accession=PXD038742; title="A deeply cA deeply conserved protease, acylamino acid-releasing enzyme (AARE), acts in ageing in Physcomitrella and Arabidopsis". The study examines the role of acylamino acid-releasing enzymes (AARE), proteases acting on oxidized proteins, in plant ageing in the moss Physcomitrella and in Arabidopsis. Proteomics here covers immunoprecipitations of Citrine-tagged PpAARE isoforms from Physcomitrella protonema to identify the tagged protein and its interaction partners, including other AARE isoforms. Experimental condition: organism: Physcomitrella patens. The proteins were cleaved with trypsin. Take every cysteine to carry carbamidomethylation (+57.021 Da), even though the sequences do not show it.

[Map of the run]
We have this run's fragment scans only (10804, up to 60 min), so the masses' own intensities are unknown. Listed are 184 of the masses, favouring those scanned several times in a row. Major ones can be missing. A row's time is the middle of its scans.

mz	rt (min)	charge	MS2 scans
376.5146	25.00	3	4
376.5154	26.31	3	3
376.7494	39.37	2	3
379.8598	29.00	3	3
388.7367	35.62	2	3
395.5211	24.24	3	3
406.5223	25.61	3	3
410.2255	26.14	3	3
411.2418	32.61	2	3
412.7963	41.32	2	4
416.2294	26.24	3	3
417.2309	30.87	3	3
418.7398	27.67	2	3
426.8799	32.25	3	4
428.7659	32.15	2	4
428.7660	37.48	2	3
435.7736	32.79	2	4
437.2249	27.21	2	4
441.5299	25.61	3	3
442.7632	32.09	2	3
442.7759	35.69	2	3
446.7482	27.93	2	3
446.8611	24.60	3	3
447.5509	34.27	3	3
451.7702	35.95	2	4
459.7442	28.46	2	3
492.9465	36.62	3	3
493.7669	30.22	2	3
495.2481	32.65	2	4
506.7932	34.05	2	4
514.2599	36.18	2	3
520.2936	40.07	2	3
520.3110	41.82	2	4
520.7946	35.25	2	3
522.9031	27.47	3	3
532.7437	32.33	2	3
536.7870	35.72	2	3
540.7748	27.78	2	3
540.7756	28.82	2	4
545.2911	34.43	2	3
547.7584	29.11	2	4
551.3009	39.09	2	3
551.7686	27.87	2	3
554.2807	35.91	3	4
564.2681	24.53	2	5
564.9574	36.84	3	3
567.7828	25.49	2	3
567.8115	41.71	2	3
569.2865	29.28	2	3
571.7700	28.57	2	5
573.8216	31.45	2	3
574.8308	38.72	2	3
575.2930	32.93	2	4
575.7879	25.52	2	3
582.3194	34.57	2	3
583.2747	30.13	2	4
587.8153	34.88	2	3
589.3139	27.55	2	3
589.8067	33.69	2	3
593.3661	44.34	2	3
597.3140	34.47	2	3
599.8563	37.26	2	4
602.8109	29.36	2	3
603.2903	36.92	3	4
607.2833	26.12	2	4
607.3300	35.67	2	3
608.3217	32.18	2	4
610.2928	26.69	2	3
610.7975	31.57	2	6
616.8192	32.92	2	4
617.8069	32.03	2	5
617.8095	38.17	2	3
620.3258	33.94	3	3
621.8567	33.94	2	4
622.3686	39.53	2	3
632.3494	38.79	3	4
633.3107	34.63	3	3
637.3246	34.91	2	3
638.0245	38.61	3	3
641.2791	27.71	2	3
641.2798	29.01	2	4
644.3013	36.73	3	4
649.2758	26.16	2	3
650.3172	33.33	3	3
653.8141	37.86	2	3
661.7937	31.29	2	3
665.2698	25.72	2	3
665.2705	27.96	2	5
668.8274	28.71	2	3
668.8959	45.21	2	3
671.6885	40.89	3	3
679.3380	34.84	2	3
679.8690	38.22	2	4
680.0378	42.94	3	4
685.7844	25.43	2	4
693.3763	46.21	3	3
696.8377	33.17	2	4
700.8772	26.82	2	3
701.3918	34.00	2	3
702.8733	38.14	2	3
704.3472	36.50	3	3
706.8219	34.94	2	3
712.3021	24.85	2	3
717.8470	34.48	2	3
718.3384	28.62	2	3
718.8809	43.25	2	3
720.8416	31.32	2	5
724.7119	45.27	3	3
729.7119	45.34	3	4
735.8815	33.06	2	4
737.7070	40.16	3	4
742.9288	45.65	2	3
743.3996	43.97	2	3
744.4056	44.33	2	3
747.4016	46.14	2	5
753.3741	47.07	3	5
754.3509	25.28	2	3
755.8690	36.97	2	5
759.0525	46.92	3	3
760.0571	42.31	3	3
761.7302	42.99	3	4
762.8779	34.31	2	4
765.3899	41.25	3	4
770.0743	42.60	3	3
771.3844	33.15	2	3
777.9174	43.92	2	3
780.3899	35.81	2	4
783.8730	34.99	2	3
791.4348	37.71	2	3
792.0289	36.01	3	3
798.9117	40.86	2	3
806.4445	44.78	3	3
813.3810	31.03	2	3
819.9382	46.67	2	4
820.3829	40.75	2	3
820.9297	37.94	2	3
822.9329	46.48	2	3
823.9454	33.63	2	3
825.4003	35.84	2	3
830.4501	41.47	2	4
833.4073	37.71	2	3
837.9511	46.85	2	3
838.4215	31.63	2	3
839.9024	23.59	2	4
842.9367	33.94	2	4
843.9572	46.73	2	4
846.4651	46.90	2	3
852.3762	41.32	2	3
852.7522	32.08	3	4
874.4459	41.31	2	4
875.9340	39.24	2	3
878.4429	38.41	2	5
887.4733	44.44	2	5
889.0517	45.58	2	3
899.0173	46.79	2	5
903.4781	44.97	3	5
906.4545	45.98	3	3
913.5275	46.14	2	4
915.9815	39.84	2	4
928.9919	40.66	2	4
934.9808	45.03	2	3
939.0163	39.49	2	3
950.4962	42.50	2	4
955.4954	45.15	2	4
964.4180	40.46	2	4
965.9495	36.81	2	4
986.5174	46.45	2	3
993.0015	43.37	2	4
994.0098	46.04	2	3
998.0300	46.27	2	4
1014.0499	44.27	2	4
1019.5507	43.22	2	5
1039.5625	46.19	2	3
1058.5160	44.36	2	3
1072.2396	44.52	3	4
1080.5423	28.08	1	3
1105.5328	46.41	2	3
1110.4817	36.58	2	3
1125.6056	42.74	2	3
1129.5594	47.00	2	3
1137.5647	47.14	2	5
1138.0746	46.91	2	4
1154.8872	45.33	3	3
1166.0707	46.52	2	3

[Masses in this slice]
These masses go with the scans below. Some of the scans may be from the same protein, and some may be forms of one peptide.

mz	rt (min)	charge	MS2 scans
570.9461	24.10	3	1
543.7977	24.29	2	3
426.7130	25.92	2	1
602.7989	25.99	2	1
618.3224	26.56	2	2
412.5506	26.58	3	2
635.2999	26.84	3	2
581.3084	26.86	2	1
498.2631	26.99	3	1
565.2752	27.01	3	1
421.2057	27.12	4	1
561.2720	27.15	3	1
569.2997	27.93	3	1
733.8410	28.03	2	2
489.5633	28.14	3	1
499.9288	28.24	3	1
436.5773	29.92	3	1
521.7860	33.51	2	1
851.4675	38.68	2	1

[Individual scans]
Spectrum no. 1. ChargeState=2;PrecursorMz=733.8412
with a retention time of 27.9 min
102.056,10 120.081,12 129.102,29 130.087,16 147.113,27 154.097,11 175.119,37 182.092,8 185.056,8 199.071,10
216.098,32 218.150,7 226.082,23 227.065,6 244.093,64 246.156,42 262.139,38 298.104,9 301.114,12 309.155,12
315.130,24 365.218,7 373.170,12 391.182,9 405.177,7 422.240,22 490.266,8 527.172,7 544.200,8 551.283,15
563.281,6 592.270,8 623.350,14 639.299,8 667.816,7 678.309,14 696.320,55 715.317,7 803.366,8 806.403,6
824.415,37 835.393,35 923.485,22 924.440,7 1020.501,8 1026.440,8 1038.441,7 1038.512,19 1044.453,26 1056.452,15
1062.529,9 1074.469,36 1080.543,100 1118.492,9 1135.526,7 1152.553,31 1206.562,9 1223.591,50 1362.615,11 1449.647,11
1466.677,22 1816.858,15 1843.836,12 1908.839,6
Matched peaks: 102.056 (immonium E), 120.081 (immonium F), 129.102 (y1-H2O), 130.087 (y1-NH3), 147.113 (y1), 216.098 (a2), 226.082 (b2-H2O), 227.065 (b2-NH3), 244.093 (b2), 262.139 (y2), 298.104 (b3-NH3), 301.114 (internal AND), 315.130 (b3), 373.170 (y3-H2O), 391.182 (y3), 527.172 (b5-NH3), 544.200 (b5), 639.299 (y5), 667.816 (y12-H2O++), 678.309 (y6-H2O), 696.320 (y6), 806.403 (y7-H2O), 824.415 (y7), 923.485 (y8), 1020.501 (y9-H2O), 1038.512 (y9), 1135.526 (y10-NH3), 1152.553 (y10), 1206.562 (y11-NH3), 1223.591 (y11), 1466.677 (prec)
Ranked matches:
1. NEANDVKGTFEDK	confident
Source protein: LysM domain-containing protein (PHYPA_026757, A0A2K1IME1, Physcomitrium patens)

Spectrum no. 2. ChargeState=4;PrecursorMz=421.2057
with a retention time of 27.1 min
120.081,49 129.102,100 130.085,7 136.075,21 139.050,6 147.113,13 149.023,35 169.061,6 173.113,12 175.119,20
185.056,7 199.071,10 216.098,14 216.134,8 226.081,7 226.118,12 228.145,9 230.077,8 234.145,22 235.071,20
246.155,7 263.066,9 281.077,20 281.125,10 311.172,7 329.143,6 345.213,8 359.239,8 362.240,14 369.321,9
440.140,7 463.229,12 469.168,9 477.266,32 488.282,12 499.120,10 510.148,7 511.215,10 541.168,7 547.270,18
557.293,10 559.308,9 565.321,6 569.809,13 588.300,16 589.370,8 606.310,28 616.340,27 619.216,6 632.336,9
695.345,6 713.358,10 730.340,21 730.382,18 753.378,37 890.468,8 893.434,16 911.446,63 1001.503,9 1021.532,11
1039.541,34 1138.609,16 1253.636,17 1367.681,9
Relative to scan 1, the neutral mass is about 215.13 Da heavier. The peaks in common include that scan's y1. Moved by the same mass: that scan's y2 to 477.266 (y4 here), y3 to 606.310 (y5 here), y6 to 911.446 (y8 here), y7 to 1039.541 (y9 here), y8 to 1138.609 (y10 here).
Matched peaks: 120.081 (immonium F), 129.102 (y1-H2O), 130.085 (y1-NH3), 147.113 (y1), 173.113 (y3-NH3++), 216.098 (a2), 216.134 (y2-H2O), 226.081 (b2-H2O), 230.077 (internal ND), 234.145 (y2), 329.143 (internal NDV), 345.213 (y3-NH3), 362.240 (y3), 477.266 (y4), 569.809 (y10++), 588.300 (y5-H2O), 606.310 (y5), 753.378 (y6), 893.434 (y8-H2O), 911.446 (y8), 1021.532 (y9-H2O), 1039.541 (y9), 1138.609 (y10), 1253.636 (y11), 1367.681 (y12)
Ranked matches:
1. NEANDVKGTFEDKSK	confident
Source protein: LysM domain-containing protein (PHYPA_026757, A0A2K1IME1, Physcomitrium patens)

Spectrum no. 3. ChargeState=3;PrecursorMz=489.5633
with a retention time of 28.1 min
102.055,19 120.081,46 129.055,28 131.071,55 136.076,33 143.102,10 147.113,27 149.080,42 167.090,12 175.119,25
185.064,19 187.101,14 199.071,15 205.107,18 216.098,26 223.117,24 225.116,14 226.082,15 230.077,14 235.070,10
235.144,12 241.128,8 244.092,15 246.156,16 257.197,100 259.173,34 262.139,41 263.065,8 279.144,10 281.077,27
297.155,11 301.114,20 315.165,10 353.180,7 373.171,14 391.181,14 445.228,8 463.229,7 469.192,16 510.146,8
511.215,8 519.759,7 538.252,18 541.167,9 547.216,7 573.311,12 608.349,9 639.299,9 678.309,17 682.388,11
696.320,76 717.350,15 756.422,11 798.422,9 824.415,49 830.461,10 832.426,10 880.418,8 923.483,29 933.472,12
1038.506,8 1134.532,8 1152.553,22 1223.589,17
The same neutral mass as scan 1, at another charge and at about the same time. Recurring here: that scan's y3, y5, y6, y7, y8, y9, y10 and y11.
Matched peaks: 102.055 (immonium E), 120.081 (immonium F), 147.113 (y1), 216.098 (a2), 226.082 (b2-H2O), 244.092 (b2), 262.139 (y2), 301.114 (internal AND), 373.171 (y3-H2O), 391.181 (y3), 519.759 (y9++), 538.252 (y4), 639.299 (y5), 678.309 (y6-H2O), 696.320 (y6), 824.415 (y7), 923.483 (y8), 1038.506 (y9), 1134.532 (y10-H2O), 1152.553 (y10), 1223.589 (y11)
Ranked matches:
1. NEANDVKGTFEDK	confident
Source protein: LysM domain-containing protein (PHYPA_026757, A0A2K1IME1, Physcomitrium patens)

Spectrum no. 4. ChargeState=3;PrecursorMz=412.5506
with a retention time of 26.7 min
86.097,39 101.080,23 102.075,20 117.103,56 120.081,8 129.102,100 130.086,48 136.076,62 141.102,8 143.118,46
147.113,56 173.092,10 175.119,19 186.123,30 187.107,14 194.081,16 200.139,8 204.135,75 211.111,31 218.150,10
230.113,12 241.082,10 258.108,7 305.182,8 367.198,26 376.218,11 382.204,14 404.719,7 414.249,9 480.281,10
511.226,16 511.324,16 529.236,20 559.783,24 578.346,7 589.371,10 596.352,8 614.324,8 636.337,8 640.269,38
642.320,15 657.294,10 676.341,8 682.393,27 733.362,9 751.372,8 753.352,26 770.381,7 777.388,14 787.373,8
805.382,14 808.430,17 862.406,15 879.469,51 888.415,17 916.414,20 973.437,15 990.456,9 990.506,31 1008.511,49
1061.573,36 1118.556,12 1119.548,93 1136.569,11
Matched peaks: 86.097 (immonium L/I), 129.102 (y1-H2O), 130.086 (y1-NH3), 136.076 (immonium Y), 147.113 (y1), 186.123 (y2-H2O), 187.107 (y2-NH3), 200.139 (a2), 204.135 (y2), 230.113 (internal QE-CO), 258.108 (internal QE), 367.198 (y3), 404.719 (y7++), 480.281 (y4), 559.783 (y10-H2O++), 808.430 (y7), 879.469 (y8), 990.506 (y9-H2O), 1008.511 (y9), 1118.556 (y10-H2O), 1119.548 (y10-NH3), 1136.569 (y10)
Ranked matches:
1. VQEAGRDLYGK	confident
Source protein: LysM domain-containing protein (PHYPA_026757, A0A2K1IME1, Physcomitrium patens)
Likely interfering peptide: AVARPTPYASAK/3 at m/z 411.23, with 218.150 (y2), 305.182 (y3), 376.218 (y4), 596.352 (b6), 636.337 (y6), 1061.573 (y10)

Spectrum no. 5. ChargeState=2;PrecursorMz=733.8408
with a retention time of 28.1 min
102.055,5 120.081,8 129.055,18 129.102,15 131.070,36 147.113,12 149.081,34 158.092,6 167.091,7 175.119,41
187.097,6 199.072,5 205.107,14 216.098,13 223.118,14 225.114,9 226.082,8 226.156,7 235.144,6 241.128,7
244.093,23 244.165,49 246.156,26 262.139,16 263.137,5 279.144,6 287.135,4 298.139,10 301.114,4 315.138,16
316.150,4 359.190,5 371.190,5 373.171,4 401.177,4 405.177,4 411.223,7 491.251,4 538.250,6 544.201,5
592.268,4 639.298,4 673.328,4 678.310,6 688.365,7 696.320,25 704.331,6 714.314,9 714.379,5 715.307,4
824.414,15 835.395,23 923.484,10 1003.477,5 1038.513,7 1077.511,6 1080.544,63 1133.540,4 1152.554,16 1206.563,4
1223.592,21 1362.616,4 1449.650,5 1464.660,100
Same precursor as scan 1 and at about the same time. The peaks in common include scan 1's y2, y5, y6, y7, y8, y9, y10 and y11.
Matched peaks: 102.055 (immonium E), 120.081 (immonium F), 129.102 (y1-H2O), 147.113 (y1), 216.098 (a2), 226.082 (b2-H2O), 244.093 (b2), 262.139 (y2), 287.135 (a3), 301.114 (internal AND), 373.171 (y3-H2O), 538.250 (y4), 544.201 (b5), 639.298 (y5), 678.310 (y6-H2O), 696.320 (y6), 824.414 (y7), 923.484 (y8), 1038.513 (y9), 1152.554 (y10), 1206.563 (y11-NH3), 1223.592 (y11)
Ranked matches:
1. NEANDVKGTFEDK	confident
Source protein: LysM domain-containing protein (PHYPA_026757, A0A2K1IME1, Physcomitrium patens)

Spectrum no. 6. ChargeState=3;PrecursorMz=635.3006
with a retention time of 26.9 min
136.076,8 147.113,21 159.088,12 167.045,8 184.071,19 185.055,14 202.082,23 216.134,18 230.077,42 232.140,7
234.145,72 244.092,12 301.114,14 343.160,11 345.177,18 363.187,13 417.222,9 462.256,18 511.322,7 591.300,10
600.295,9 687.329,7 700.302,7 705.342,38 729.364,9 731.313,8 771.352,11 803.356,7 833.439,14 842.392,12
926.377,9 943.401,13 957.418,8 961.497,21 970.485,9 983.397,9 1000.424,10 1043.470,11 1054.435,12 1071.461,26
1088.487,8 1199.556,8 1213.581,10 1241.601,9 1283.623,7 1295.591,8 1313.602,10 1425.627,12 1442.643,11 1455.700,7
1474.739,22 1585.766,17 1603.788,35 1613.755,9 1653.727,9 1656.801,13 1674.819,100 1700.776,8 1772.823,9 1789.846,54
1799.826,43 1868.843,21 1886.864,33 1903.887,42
Matched peaks: 147.113 (y1), 202.082 (a2), 216.134 (y2-H2O), 230.077 (b2), 234.145 (y2), 244.092 (internal EN), 301.114 (b3), 343.160 (internal NEV), 345.177 (y3-H2O), 363.187 (y3), 417.222 (y7++), 462.256 (y4), 591.300 (y5), 687.329 (y6-H2O), 700.302 (b6), 705.342 (y6), 729.364 (y13-NH3++), 771.352 (b14++), 833.439 (y7), 926.377 (b8-NH3), 943.401 (b8), 961.497 (y9), 983.397 (b9-NH3), 1000.424 (b9), 1043.470 (a10), 1054.435 (b10-NH3), 1071.461 (b10), 1199.556 (b11), 1295.591 (b12-H2O), 1313.602 (b12), 1425.627 (b13-NH3), 1442.643 (b13), 1474.739 (y13), 1585.766 (y14-H2O), 1603.788 (y14), 1653.727 (b15-NH3), 1656.801 (y15-H2O), 1674.819 (y15), 1772.823 (y16-NH3), 1789.846 (y16), 1903.887 (prec)
Ranked matches:
1. NDAENRGWGAKNEVESK	confident
Source protein: LysM domain-containing protein (PHYPA_026757, A0A2K1IME1, Physcomitrium patens)

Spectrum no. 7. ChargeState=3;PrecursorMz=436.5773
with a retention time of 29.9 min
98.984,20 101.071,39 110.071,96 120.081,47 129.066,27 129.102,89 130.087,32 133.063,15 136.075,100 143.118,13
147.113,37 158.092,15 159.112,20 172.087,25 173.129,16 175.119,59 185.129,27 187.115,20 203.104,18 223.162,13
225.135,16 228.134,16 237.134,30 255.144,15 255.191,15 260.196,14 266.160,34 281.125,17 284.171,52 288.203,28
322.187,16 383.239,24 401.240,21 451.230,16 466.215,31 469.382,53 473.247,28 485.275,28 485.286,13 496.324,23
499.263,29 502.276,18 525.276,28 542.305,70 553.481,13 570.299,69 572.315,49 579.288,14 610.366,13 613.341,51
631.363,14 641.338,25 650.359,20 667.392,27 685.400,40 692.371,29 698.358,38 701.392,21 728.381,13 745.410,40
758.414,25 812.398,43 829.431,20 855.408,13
Matched peaks: 110.071 (immonium H), 129.102 (y1-H2O), 130.087 (y1-NH3), 147.113 (y1), 228.134 (b3), 266.160 (y2-H2O), 284.171 (y2), 383.239 (y3), 496.324 (y4), 499.263 (b5), 542.305 (a6), 570.299 (b6), 610.366 (y5), 613.341 (a7), 641.338 (b7), 650.359 (y6-NH3), 667.392 (y6), 698.358 (b8), 812.398 (b9)
Ranked matches:
1. GGIRDAAGNLVHK	confident
Source protein: LysM domain-containing protein (PHYPA_026757, A0A2K1IME1, Physcomitrium patens)

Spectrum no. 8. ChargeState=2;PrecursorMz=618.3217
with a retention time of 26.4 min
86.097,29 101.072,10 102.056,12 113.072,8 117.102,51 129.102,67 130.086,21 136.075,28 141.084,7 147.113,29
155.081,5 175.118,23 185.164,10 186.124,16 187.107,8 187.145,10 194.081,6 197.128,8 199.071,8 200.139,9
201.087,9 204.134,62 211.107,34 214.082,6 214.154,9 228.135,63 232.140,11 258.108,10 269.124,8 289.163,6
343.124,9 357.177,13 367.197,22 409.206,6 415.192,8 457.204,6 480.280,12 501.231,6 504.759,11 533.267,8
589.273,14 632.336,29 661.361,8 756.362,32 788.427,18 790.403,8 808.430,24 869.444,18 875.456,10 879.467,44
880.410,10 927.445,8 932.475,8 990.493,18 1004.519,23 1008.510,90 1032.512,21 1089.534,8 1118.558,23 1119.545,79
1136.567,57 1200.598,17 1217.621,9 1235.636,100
Same neutral mass as scan 4, at another charge and at about the same time. Shared peaks include that scan's y1, y2, y3, y4, y7, y8, y9 and y10.
Matched peaks: 86.097 (immonium L/I), 101.072 (immonium Q), 102.056 (immonium E), 129.102 (y1-H2O), 130.086 (y1-NH3), 136.075 (immonium Y), 147.113 (y1), 186.124 (y2-H2O), 187.107 (y2-NH3), 200.139 (a2), 201.087 (internal EA), 204.134 (y2), 211.107 (b2-NH3), 228.135 (b2), 258.108 (internal QE), 357.177 (b3), 367.197 (y3), 480.280 (y4), 504.759 (y9++), 756.362 (b7), 808.430 (y7), 869.444 (b8), 879.467 (y8), 990.493 (y9-H2O), 1004.519 (a9), 1008.510 (y9), 1032.512 (b9), 1089.534 (b10), 1118.558 (y10-H2O), 1119.545 (y10-NH3), 1136.567 (y10), 1235.636 (prec)
Ranked matches:
1. VQEAGRDLYGK	confident
Source protein: LysM domain-containing protein (PHYPA_026757, A0A2K1IME1, Physcomitrium patens)

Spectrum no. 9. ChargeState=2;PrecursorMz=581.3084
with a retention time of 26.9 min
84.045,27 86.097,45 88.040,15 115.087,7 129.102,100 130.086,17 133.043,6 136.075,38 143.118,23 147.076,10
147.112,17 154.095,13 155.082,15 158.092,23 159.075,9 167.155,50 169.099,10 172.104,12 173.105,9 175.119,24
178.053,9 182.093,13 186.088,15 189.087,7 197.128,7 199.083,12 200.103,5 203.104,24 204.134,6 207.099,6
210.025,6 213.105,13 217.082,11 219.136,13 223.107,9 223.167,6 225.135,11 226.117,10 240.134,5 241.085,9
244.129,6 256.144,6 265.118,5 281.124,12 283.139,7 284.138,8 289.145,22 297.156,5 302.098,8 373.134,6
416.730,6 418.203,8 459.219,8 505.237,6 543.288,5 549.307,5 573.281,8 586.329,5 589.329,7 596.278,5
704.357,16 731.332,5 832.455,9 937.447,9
Matched peaks: 86.097 (immonium L/I), 88.040 (a1), 129.102 (y1-H2O), 130.086 (y1-NH3), 147.112 (y1), 189.087 (a2), 217.082 (b2), 416.730 (y8++), 573.281 (b5), 589.329 (y6), 704.357 (y7), 832.455 (y8)
Ranked matches:
1. DTLKDAGSNIK	confident
Source protein: a variant or close relative of LysM domain-containing protein (PHYPA_026757, A0A2K1IME1, Physcomitrium patens)

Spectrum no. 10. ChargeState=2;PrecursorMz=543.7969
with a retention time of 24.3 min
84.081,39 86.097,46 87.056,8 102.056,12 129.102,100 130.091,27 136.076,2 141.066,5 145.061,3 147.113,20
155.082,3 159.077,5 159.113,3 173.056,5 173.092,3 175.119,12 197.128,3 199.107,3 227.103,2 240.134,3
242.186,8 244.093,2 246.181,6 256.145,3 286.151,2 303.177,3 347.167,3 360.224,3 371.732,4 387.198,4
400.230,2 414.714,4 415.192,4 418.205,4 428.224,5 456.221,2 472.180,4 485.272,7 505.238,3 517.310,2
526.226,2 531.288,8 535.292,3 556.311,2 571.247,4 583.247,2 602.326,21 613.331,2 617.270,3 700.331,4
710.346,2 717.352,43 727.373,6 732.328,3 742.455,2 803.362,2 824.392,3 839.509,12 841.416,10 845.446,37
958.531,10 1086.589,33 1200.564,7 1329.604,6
Matched peaks: 84.081 (immonium K-NH3), 86.097 (immonium L/I), 87.056 (immonium N), 129.102 (y1-H2O), 147.113 (y1), 244.093 (internal DAG), 246.181 (y2), 360.224 (y3), 414.714 (y8-NH3++), 485.272 (b5), 531.288 (y5), 556.311 (b6), 602.326 (y6), 613.331 (b7), 700.331 (y7-NH3), 710.346 (b8-NH3), 717.352 (y7), 727.373 (b8), 824.392 (b9-NH3), 841.416 (b9), 845.446 (y8), 958.531 (y9), 1086.589 (prec)
Ranked matches:
1. GALKDAGNNVK	confident
Source protein: LysM domain-containing protein (PHYPA_026757, A0A2K1IME1, Physcomitrium patens)

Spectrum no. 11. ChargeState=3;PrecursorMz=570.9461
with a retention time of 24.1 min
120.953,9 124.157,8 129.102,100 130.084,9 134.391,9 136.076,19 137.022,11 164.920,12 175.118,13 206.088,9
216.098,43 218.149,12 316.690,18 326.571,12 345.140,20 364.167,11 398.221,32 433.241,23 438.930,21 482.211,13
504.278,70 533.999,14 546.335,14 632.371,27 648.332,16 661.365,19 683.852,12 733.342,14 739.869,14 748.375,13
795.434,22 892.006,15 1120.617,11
Matched peaks: 129.102 (y1-H2O), 130.084 (y1-NH3), 136.076 (immonium Y), 216.098 (b2), 218.149 (y2), 316.690 (y6++), 345.140 (b3), 398.221 (y7++), 433.241 (y4), 504.278 (y5), 632.371 (y6), 648.332 (y12++), 683.852 (y13++), 748.375 (y14++), 795.434 (y7)
Ranked matches:
1. SQEAKDAADYKASQAK	confident
Source protein: LysM domain-containing protein (PHYPA_026757, A0A2K1IME1, Physcomitrium patens)

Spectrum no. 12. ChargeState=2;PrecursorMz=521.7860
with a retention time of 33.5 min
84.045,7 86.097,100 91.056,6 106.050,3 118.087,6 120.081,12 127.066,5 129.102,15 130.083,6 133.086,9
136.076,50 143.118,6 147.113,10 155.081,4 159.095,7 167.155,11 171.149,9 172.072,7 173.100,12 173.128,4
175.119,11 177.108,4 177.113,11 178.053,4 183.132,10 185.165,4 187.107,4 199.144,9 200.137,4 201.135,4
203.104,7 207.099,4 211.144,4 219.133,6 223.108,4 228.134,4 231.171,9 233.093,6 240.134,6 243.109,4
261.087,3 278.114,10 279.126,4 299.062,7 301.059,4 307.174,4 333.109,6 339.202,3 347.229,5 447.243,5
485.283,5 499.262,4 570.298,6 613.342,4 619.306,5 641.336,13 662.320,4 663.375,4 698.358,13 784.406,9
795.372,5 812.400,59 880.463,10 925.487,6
Relative to scan 7, this peptide measures about 265.15 Da lighter. Shared peaks include that scan's b3, b5, b6, b7, b8 and b9. Moved by the same mass: scan 7's y3 to 118.087 (y1 here), y4 to 231.171 (y2 here).
Matched peaks: 86.097 (immonium L/I), 118.087 (y1), 200.137 (a3), 228.134 (b3), 231.171 (y2), 243.109 (internal AGN), 499.262 (b5), 570.298 (b6), 613.342 (a7), 641.336 (b7), 698.358 (b8), 784.406 (a9), 795.372 (b9-NH3), 812.400 (b9), 925.487 (b10)
Ranked matches:
1. GGIRDAAGNLV	confident
Source protein: LysM domain-containing protein (PHYPA_026757, A0A2K1IME1, Physcomitrium patens)

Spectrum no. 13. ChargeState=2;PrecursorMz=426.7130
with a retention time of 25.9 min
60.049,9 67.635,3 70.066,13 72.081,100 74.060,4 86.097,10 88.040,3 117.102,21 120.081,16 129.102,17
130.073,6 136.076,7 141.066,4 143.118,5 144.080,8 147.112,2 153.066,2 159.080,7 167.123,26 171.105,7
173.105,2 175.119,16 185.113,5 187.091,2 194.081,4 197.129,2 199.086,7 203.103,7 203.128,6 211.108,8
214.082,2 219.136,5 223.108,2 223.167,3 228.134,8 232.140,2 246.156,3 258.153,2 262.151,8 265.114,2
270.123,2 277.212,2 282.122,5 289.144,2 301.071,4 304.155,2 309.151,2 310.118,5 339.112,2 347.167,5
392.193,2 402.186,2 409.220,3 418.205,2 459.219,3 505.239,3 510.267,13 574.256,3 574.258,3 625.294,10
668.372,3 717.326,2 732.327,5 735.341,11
Matched peaks: 72.081 (immonium V), 74.060 (immonium T), 88.040 (immonium D), 120.081 (immonium F), 175.119 (y1), 211.108 (b2-NH3), 228.134 (b2), 262.151 (y2), 392.193 (y3-NH3), 409.220 (y3), 418.205 (prec-NH3++), 510.267 (y4), 574.256 (b5-NH3), 625.294 (y5), 735.341 (y6-H2O)
Ranked matches:
1. VQDTFSR	confident
Source protein: LysM domain-containing protein (PHYPA_026757, A0A2K1IME1, Physcomitrium patens)

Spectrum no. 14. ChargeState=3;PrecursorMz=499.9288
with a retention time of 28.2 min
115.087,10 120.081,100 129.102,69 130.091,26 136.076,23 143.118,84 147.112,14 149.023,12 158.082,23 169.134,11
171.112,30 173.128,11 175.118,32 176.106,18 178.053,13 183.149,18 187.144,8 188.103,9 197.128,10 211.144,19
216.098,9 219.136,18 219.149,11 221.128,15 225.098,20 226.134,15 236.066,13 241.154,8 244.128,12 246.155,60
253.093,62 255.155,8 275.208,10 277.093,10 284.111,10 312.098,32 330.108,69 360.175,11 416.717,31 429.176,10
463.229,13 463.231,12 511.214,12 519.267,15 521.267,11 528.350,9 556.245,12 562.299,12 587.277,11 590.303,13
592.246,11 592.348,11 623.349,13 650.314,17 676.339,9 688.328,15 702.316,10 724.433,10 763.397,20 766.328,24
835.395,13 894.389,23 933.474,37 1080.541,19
Matched peaks: 129.102 (y1-H2O), 147.112 (y1), 225.098 (a2), 253.093 (b2), 275.208 (y2), 463.231 (b4), 528.350 (y5-CH4SO), 562.299 (b5), 592.348 (y5), 623.349 (y11++), 676.339 (b6)
Ranked matches:
1. DHPLVNTEM(+15.99)GIKK	probable
Source protein: LysM domain-containing protein (PHYPA_026757, A0A2K1IME1, Physcomitrium patens)

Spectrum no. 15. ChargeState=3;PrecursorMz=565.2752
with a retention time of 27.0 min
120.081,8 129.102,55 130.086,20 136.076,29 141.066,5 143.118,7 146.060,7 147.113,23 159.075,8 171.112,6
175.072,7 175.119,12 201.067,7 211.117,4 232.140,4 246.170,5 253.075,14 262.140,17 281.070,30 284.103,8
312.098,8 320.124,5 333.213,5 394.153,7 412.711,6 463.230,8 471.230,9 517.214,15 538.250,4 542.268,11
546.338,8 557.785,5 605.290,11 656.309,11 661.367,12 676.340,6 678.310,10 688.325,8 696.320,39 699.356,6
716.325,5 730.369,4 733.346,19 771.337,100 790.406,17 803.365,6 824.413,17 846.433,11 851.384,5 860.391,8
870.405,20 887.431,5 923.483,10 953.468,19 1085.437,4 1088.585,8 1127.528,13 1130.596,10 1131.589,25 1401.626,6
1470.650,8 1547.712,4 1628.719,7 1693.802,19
Compared with scan 3, the neutral mass is about 227.14 Da heavier. Shared peaks include scan 3's y1, y2, y4, y6, y7 and y8. Moved by the same mass: scan 3's b2 to 471.230 (b4 here).
Matched peaks: 120.081 (immonium F), 129.102 (y1-H2O), 130.086 (y1-NH3), 147.113 (y1), 211.117 (b2-NH3), 262.140 (y2), 412.711 (y7++), 471.230 (b4), 538.250 (y4), 542.268 (b5), 656.309 (b6), 678.310 (y6-H2O), 696.320 (y6), 771.337 (b7), 824.413 (y7), 870.405 (b8), 923.483 (y8), 1547.712 (b14), 1693.802 (prec)
Ranked matches:
1. ARNEANDVKGTFEDK	confident
Source protein: LysM domain-containing protein (PHYPA_026757, A0A2K1IME1, Physcomitrium patens)

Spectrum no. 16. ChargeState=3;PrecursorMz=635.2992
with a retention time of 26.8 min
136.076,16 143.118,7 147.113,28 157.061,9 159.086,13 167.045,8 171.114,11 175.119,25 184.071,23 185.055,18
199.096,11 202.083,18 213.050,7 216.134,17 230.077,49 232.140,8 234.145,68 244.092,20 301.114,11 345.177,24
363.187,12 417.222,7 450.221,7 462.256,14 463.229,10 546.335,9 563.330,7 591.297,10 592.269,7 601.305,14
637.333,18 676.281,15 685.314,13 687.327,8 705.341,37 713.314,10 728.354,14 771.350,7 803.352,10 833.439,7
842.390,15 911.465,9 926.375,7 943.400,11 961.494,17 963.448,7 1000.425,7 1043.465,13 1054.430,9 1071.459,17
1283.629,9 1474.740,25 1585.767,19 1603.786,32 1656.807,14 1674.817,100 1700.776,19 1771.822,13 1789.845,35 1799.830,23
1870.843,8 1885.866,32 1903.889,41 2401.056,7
The same precursor as scan 6 and at about the same time. The peaks in common include that scan's y6, y7, y7++, y9, y13, y14, y15 and y16.
Matched peaks: 147.113 (y1), 202.083 (a2), 213.050 (b2-NH3), 216.134 (y2-H2O), 230.077 (b2), 234.145 (y2), 244.092 (internal EN), 301.114 (b3), 345.177 (y3-H2O), 363.187 (y3), 417.222 (y7++), 462.256 (y4), 591.297 (y5), 687.327 (y6-H2O), 705.341 (y6), 713.314 (b13-NH3++), 833.439 (y7), 926.375 (b8-NH3), 943.400 (b8), 961.494 (y9), 1000.425 (b9), 1043.465 (a10), 1054.430 (b10-NH3), 1071.459 (b10), 1474.740 (y13), 1585.767 (y14-H2O), 1603.786 (y14), 1656.807 (y15-H2O), 1674.817 (y15), 1771.822 (y16-H2O), 1789.845 (y16), 1903.889 (prec)
Ranked matches:
1. NDAENRGWGAKNEVESK	confident
Source protein: LysM domain-containing protein (PHYPA_026757, A0A2K1IME1, Physcomitrium patens)

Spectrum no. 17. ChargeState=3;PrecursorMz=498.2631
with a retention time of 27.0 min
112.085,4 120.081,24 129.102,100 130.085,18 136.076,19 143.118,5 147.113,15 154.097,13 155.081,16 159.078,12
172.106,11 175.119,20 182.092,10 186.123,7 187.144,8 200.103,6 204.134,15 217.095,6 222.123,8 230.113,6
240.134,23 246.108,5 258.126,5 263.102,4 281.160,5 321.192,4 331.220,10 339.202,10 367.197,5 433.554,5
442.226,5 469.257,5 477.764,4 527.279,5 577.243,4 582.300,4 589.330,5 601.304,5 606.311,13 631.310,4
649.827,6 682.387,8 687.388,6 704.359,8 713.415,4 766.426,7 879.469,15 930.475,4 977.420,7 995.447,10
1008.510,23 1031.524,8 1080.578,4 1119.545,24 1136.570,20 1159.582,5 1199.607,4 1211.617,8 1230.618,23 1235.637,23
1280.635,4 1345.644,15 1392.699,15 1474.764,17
Relative to scan 4, this peptide measures about 257.14 Da heavier. Shared peaks include that scan's y1, y2, y3, y8, y9 and y10.
Matched peaks: 129.102 (y1-H2O), 130.085 (y1-NH3), 136.076 (immonium Y), 147.113 (y1), 186.123 (y2-H2O), 204.134 (y2), 240.134 (b2-H2O), 339.202 (b3-H2O), 367.197 (y3), 879.469 (y8), 1008.510 (y9), 1119.545 (y10-NH3), 1136.570 (y10), 1235.637 (y11)
Ranked matches:
1. EKVQEAGRDLYGK	confident
Source protein: LysM domain-containing protein (PHYPA_026757, A0A2K1IME1, Physcomitrium patens)
Likely interfering peptide: FDAQTGADREVQR/3 at m/z 498.24, with 175.119 (y1), 263.102 (b2), 687.388 (y5), 930.475 (y8), 1031.524 (y9), 1159.582 (y10), 1230.618 (y11), 1345.644 (y12)

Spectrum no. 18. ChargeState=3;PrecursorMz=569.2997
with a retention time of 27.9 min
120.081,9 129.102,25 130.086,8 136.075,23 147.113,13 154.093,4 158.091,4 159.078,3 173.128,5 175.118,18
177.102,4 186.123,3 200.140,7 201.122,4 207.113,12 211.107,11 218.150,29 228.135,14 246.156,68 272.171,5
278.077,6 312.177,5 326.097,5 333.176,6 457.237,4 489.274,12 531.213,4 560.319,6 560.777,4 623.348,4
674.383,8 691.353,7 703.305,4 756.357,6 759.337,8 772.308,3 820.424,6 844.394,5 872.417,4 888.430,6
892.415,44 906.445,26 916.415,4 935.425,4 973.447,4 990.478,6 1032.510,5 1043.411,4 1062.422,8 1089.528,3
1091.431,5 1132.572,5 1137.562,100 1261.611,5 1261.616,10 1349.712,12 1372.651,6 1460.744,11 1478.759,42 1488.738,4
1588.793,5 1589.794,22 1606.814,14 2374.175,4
Against scan 4, this peptide measures about 470.25 Da heavier. The peaks in common include that scan's y1. Shifted by that mass: scan 4's y2 to 674.383 (y7 here), y8 to 1349.712 (y13 here), y9 to 1478.759 (y14 here), y10 to 1606.814 (y15 here).
Matched peaks: 129.102 (y1-H2O), 130.086 (y1-NH3), 136.075 (immonium Y), 147.113 (y1), 200.140 (a2), 201.122 (y2-NH3), 211.107 (b2-NH3), 218.150 (y2), 228.135 (b2), 333.176 (y3), 674.383 (y7), 756.357 (b7), 820.424 (y8-NH3), 1032.510 (b9), 1089.528 (b10), 1349.712 (y13), 1460.744 (y14-H2O), 1478.759 (y14), 1488.738 (b14), 1588.793 (y15-H2O), 1589.794 (y15-NH3), 1606.814 (y15)
Ranked matches:
1. VQEAGRDLYGKGVDAK	confident
Source protein: LysM domain-containing protein (PHYPA_026757, A0A2K1IME1, Physcomitrium patens)

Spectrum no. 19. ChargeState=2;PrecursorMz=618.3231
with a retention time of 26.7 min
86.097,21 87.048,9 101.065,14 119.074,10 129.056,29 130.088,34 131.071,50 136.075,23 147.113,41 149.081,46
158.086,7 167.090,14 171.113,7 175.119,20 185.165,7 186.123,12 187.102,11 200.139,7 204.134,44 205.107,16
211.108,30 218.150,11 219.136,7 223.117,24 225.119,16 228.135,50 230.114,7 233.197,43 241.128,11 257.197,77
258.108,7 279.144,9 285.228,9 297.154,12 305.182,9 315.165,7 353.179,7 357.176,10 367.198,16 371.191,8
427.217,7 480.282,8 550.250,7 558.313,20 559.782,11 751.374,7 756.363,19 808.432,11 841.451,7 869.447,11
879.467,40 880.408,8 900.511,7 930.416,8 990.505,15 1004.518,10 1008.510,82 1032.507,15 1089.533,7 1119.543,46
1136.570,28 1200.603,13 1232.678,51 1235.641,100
The same neutral mass as scan 4, at another charge and at about the same time. Shared peaks include that scan's y1, y2, y3, y4, y7, y8, y9 and y10.
Matched peaks: 86.097 (immonium L/I), 130.088 (y1-NH3), 136.075 (immonium Y), 147.113 (y1), 186.123 (y2-H2O), 200.139 (a2), 204.134 (y2), 211.108 (b2-NH3), 228.135 (b2), 230.114 (internal QE-CO), 258.108 (internal QE), 357.176 (b3), 367.198 (y3), 480.282 (y4), 559.782 (y10-H2O++), 756.363 (b7), 808.432 (y7), 841.451 (a8), 869.447 (b8), 879.467 (y8), 990.505 (y9-H2O), 1004.518 (a9), 1008.510 (y9), 1032.507 (b9), 1089.533 (b10), 1119.543 (y10-NH3), 1136.570 (y10), 1235.641 (prec)
Ranked matches:
1. VQEAGRDLYGK	confident
Source protein: LysM domain-containing protein (PHYPA_026757, A0A2K1IME1, Physcomitrium patens)

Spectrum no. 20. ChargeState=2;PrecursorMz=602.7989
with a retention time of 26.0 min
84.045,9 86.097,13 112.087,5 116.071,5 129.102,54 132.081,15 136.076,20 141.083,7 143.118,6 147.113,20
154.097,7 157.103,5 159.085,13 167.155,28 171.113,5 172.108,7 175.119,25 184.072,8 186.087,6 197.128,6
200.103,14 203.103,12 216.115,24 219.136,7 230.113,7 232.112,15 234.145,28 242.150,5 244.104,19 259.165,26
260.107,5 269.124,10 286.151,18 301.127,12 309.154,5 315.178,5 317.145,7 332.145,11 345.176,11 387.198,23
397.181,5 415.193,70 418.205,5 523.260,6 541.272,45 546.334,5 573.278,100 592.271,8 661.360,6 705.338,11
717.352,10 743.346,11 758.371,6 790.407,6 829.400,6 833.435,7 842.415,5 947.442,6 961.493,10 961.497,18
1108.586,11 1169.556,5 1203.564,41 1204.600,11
Relative to scan 16, the neutral mass is about 699.29 Da lighter. Recurring here: scan 16's y1, y2, y6, y7 and y9. Shifted by that mass: scan 16's b9 to 301.127 (b3 here).
Matched peaks: 84.045 (immonium E-H2O), 129.102 (y1-H2O), 147.113 (y1), 216.115 (a2), 234.145 (y2), 301.127 (b3), 345.176 (y3-H2O), 705.338 (y6), 743.346 (b7), 833.435 (y7), 842.415 (b8), 961.493 (y9), 1204.600 (prec)
Ranked matches:
1. GWGAKNEVESK	confident
Source protein: LysM domain-containing protein (PHYPA_026757, A0A2K1IME1, Physcomitrium patens)

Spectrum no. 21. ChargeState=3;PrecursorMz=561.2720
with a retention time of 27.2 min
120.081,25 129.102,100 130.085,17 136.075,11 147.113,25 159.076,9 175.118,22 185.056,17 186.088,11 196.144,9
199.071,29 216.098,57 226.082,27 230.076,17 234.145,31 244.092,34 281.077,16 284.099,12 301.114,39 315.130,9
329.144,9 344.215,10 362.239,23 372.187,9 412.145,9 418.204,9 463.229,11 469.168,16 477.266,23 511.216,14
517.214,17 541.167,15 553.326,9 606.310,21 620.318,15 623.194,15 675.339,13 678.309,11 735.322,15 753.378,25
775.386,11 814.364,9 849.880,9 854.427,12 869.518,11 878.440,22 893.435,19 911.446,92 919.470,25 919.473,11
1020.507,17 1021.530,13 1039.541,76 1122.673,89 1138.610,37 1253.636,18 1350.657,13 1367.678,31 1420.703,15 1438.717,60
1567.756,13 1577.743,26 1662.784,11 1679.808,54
The same neutral mass as scan 2, at another charge and at about the same time. Shared peaks include that scan's y4, y5, y6, y8, y9, y10, y11 and y12.
Matched peaks: 120.081 (immonium F), 129.102 (y1-H2O), 130.085 (y1-NH3), 147.113 (y1), 159.076 (internal GT), 186.088 (internal AN), 216.098 (a2), 226.082 (b2-H2O), 230.076 (internal ND), 234.145 (y2), 244.092 (b2), 301.114 (internal AND), 315.130 (b3), 329.144 (internal NDV), 362.239 (y3), 412.145 (b4-NH3), 477.266 (y4), 606.310 (y5), 675.339 (y12-H2O++), 753.378 (y6), 854.427 (y7), 893.435 (y8-H2O), 911.446 (y8), 1021.530 (y9-H2O), 1039.541 (y9), 1138.610 (y10), 1253.636 (y11), 1350.657 (y12-NH3), 1367.678 (y12), 1420.703 (y13-H2O), 1438.717 (y13), 1567.756 (y14)
Ranked matches:
1. NEANDVKGTFEDKSK	confident
Source protein: LysM domain-containing protein (PHYPA_026757, A0A2K1IME1, Physcomitrium patens)

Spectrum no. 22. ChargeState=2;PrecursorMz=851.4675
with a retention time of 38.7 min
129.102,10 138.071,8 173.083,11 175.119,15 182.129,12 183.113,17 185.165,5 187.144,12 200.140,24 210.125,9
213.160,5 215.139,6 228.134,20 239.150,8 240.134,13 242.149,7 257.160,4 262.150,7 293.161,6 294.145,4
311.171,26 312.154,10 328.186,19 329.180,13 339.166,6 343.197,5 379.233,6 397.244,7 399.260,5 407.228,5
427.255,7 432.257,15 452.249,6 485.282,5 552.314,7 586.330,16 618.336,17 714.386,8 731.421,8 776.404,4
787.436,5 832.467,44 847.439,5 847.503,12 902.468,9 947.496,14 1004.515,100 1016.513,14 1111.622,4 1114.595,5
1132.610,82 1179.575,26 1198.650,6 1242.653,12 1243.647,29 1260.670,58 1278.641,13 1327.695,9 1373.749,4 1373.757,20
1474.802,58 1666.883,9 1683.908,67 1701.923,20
Matched peaks: 175.119 (y1), 187.144 (internal TI-CO), 200.140 (a2), 210.125 (b2-H2O), 215.139 (internal TI), 228.134 (b2), 242.149 (internal IQ), 257.160 (internal QK), 262.150 (y2), 311.171 (b3-H2O), 312.154 (b3-NH3), 329.180 (b3), 343.197 (internal TIQ), 432.257 (y4), 552.314 (b5-H2O), 618.336 (y5), 714.386 (y6-NH3), 731.421 (y6), 787.436 (y14++), 832.467 (y7), 947.496 (y8), 1004.515 (y9), 1114.595 (y10-H2O), 1132.610 (y10), 1242.653 (y11-H2O), 1243.647 (y11-NH3), 1260.670 (y11), 1327.695 (b12), 1373.757 (y12), 1474.802 (y13), 1701.923 (prec)
Ranked matches:
1. QVTIQKGDTLWGLSR	confident
Source protein: LysM domain-containing protein (PHYPA_026757, A0A2K1IME1, Physcomitrium patens)

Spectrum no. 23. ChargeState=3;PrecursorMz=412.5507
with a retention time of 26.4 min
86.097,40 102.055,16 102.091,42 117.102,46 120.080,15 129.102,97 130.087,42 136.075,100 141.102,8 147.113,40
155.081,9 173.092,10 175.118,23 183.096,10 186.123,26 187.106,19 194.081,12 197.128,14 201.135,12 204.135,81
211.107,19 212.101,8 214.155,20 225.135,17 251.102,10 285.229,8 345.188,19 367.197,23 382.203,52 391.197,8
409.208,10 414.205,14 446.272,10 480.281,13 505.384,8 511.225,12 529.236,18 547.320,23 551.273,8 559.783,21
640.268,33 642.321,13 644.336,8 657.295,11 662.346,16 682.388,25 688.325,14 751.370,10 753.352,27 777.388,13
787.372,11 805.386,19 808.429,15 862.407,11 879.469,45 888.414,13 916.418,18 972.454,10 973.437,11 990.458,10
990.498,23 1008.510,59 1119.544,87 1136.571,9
Same precursor as scan 4 and at about the same time. The peaks in common include scan 4's y1, y2, y3, y4, y7, y8, y9 and y10.
Matched peaks: 86.097 (immonium L/I), 102.055 (immonium E), 129.102 (y1-H2O), 130.087 (y1-NH3), 136.075 (immonium Y), 147.113 (y1), 186.123 (y2-H2O), 187.106 (y2-NH3), 204.135 (y2), 211.107 (b2-NH3), 367.197 (y3), 480.281 (y4), 559.783 (y10-H2O++), 808.429 (y7), 879.469 (y8), 990.498 (y9-H2O), 1008.510 (y9), 1119.544 (y10-NH3), 1136.571 (y10)
Ranked matches:
1. VQEAGRDLYGK	confident
Source protein: LysM domain-containing protein (PHYPA_026757, A0A2K1IME1, Physcomitrium patens)

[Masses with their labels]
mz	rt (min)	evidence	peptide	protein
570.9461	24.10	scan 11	SQEAKDAADYKASQAK	LysM domain-containing protein (A0A2K1IME1)
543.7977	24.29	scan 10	GALKDAGNNVK	LysM domain-containing protein (A0A2K1IME1)
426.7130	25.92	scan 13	VQDTFSR	LysM domain-containing protein (A0A2K1IME1)
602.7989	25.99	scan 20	GWGAKNEVESK	LysM domain-containing protein (A0A2K1IME1)
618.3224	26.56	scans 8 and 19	VQEAGRDLYGK	LysM domain-containing protein (A0A2K1IME1)
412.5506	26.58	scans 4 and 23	VQEAGRDLYGK	LysM domain-containing protein (A0A2K1IME1)
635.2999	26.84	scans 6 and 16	NDAENRGWGAKNEVESK	LysM domain-containing protein (A0A2K1IME1)
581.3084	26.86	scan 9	DTLKDAGSNIK	a variant or close relative of LysM domain-containing protein (A0A2K1IME1)
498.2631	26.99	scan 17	EKVQEAGRDLYGK	LysM domain-containing protein (A0A2K1IME1)
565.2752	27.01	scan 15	ARNEANDVKGTFEDK	LysM domain-containing protein (A0A2K1IME1)
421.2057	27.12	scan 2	NEANDVKGTFEDKSK	LysM domain-containing protein (A0A2K1IME1)
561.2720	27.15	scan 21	NEANDVKGTFEDKSK	LysM domain-containing protein (A0A2K1IME1)
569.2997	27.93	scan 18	VQEAGRDLYGKGVDAK	LysM domain-containing protein (A0A2K1IME1)
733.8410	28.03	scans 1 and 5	NEANDVKGTFEDK	LysM domain-containing protein (A0A2K1IME1)
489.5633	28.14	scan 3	NEANDVKGTFEDK	LysM domain-containing protein (A0A2K1IME1)
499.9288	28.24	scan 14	DHPLVNTEM(+15.99)GIKK	LysM domain-containing protein (A0A2K1IME1)
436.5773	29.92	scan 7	GGIRDAAGNLVHK	LysM domain-containing protein (A0A2K1IME1)
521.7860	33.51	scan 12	GGIRDAAGNLV	LysM domain-containing protein (A0A2K1IME1)
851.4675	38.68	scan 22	QVTIQKGDTLWGLSR	LysM domain-containing protein (A0A2K1IME1)

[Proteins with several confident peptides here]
- Scans 1, 2, 3, 4, 5, 6, 7, 8, 9, 10, 11, 12, 13, 14, 15, 16, 17, 18, 19, 20, 21, 22 and 23: 16 peptides of LysM domain-containing protein (PHYPA_026757, A0A2K1IME1, Physcomitrium patens) or of its close relatives.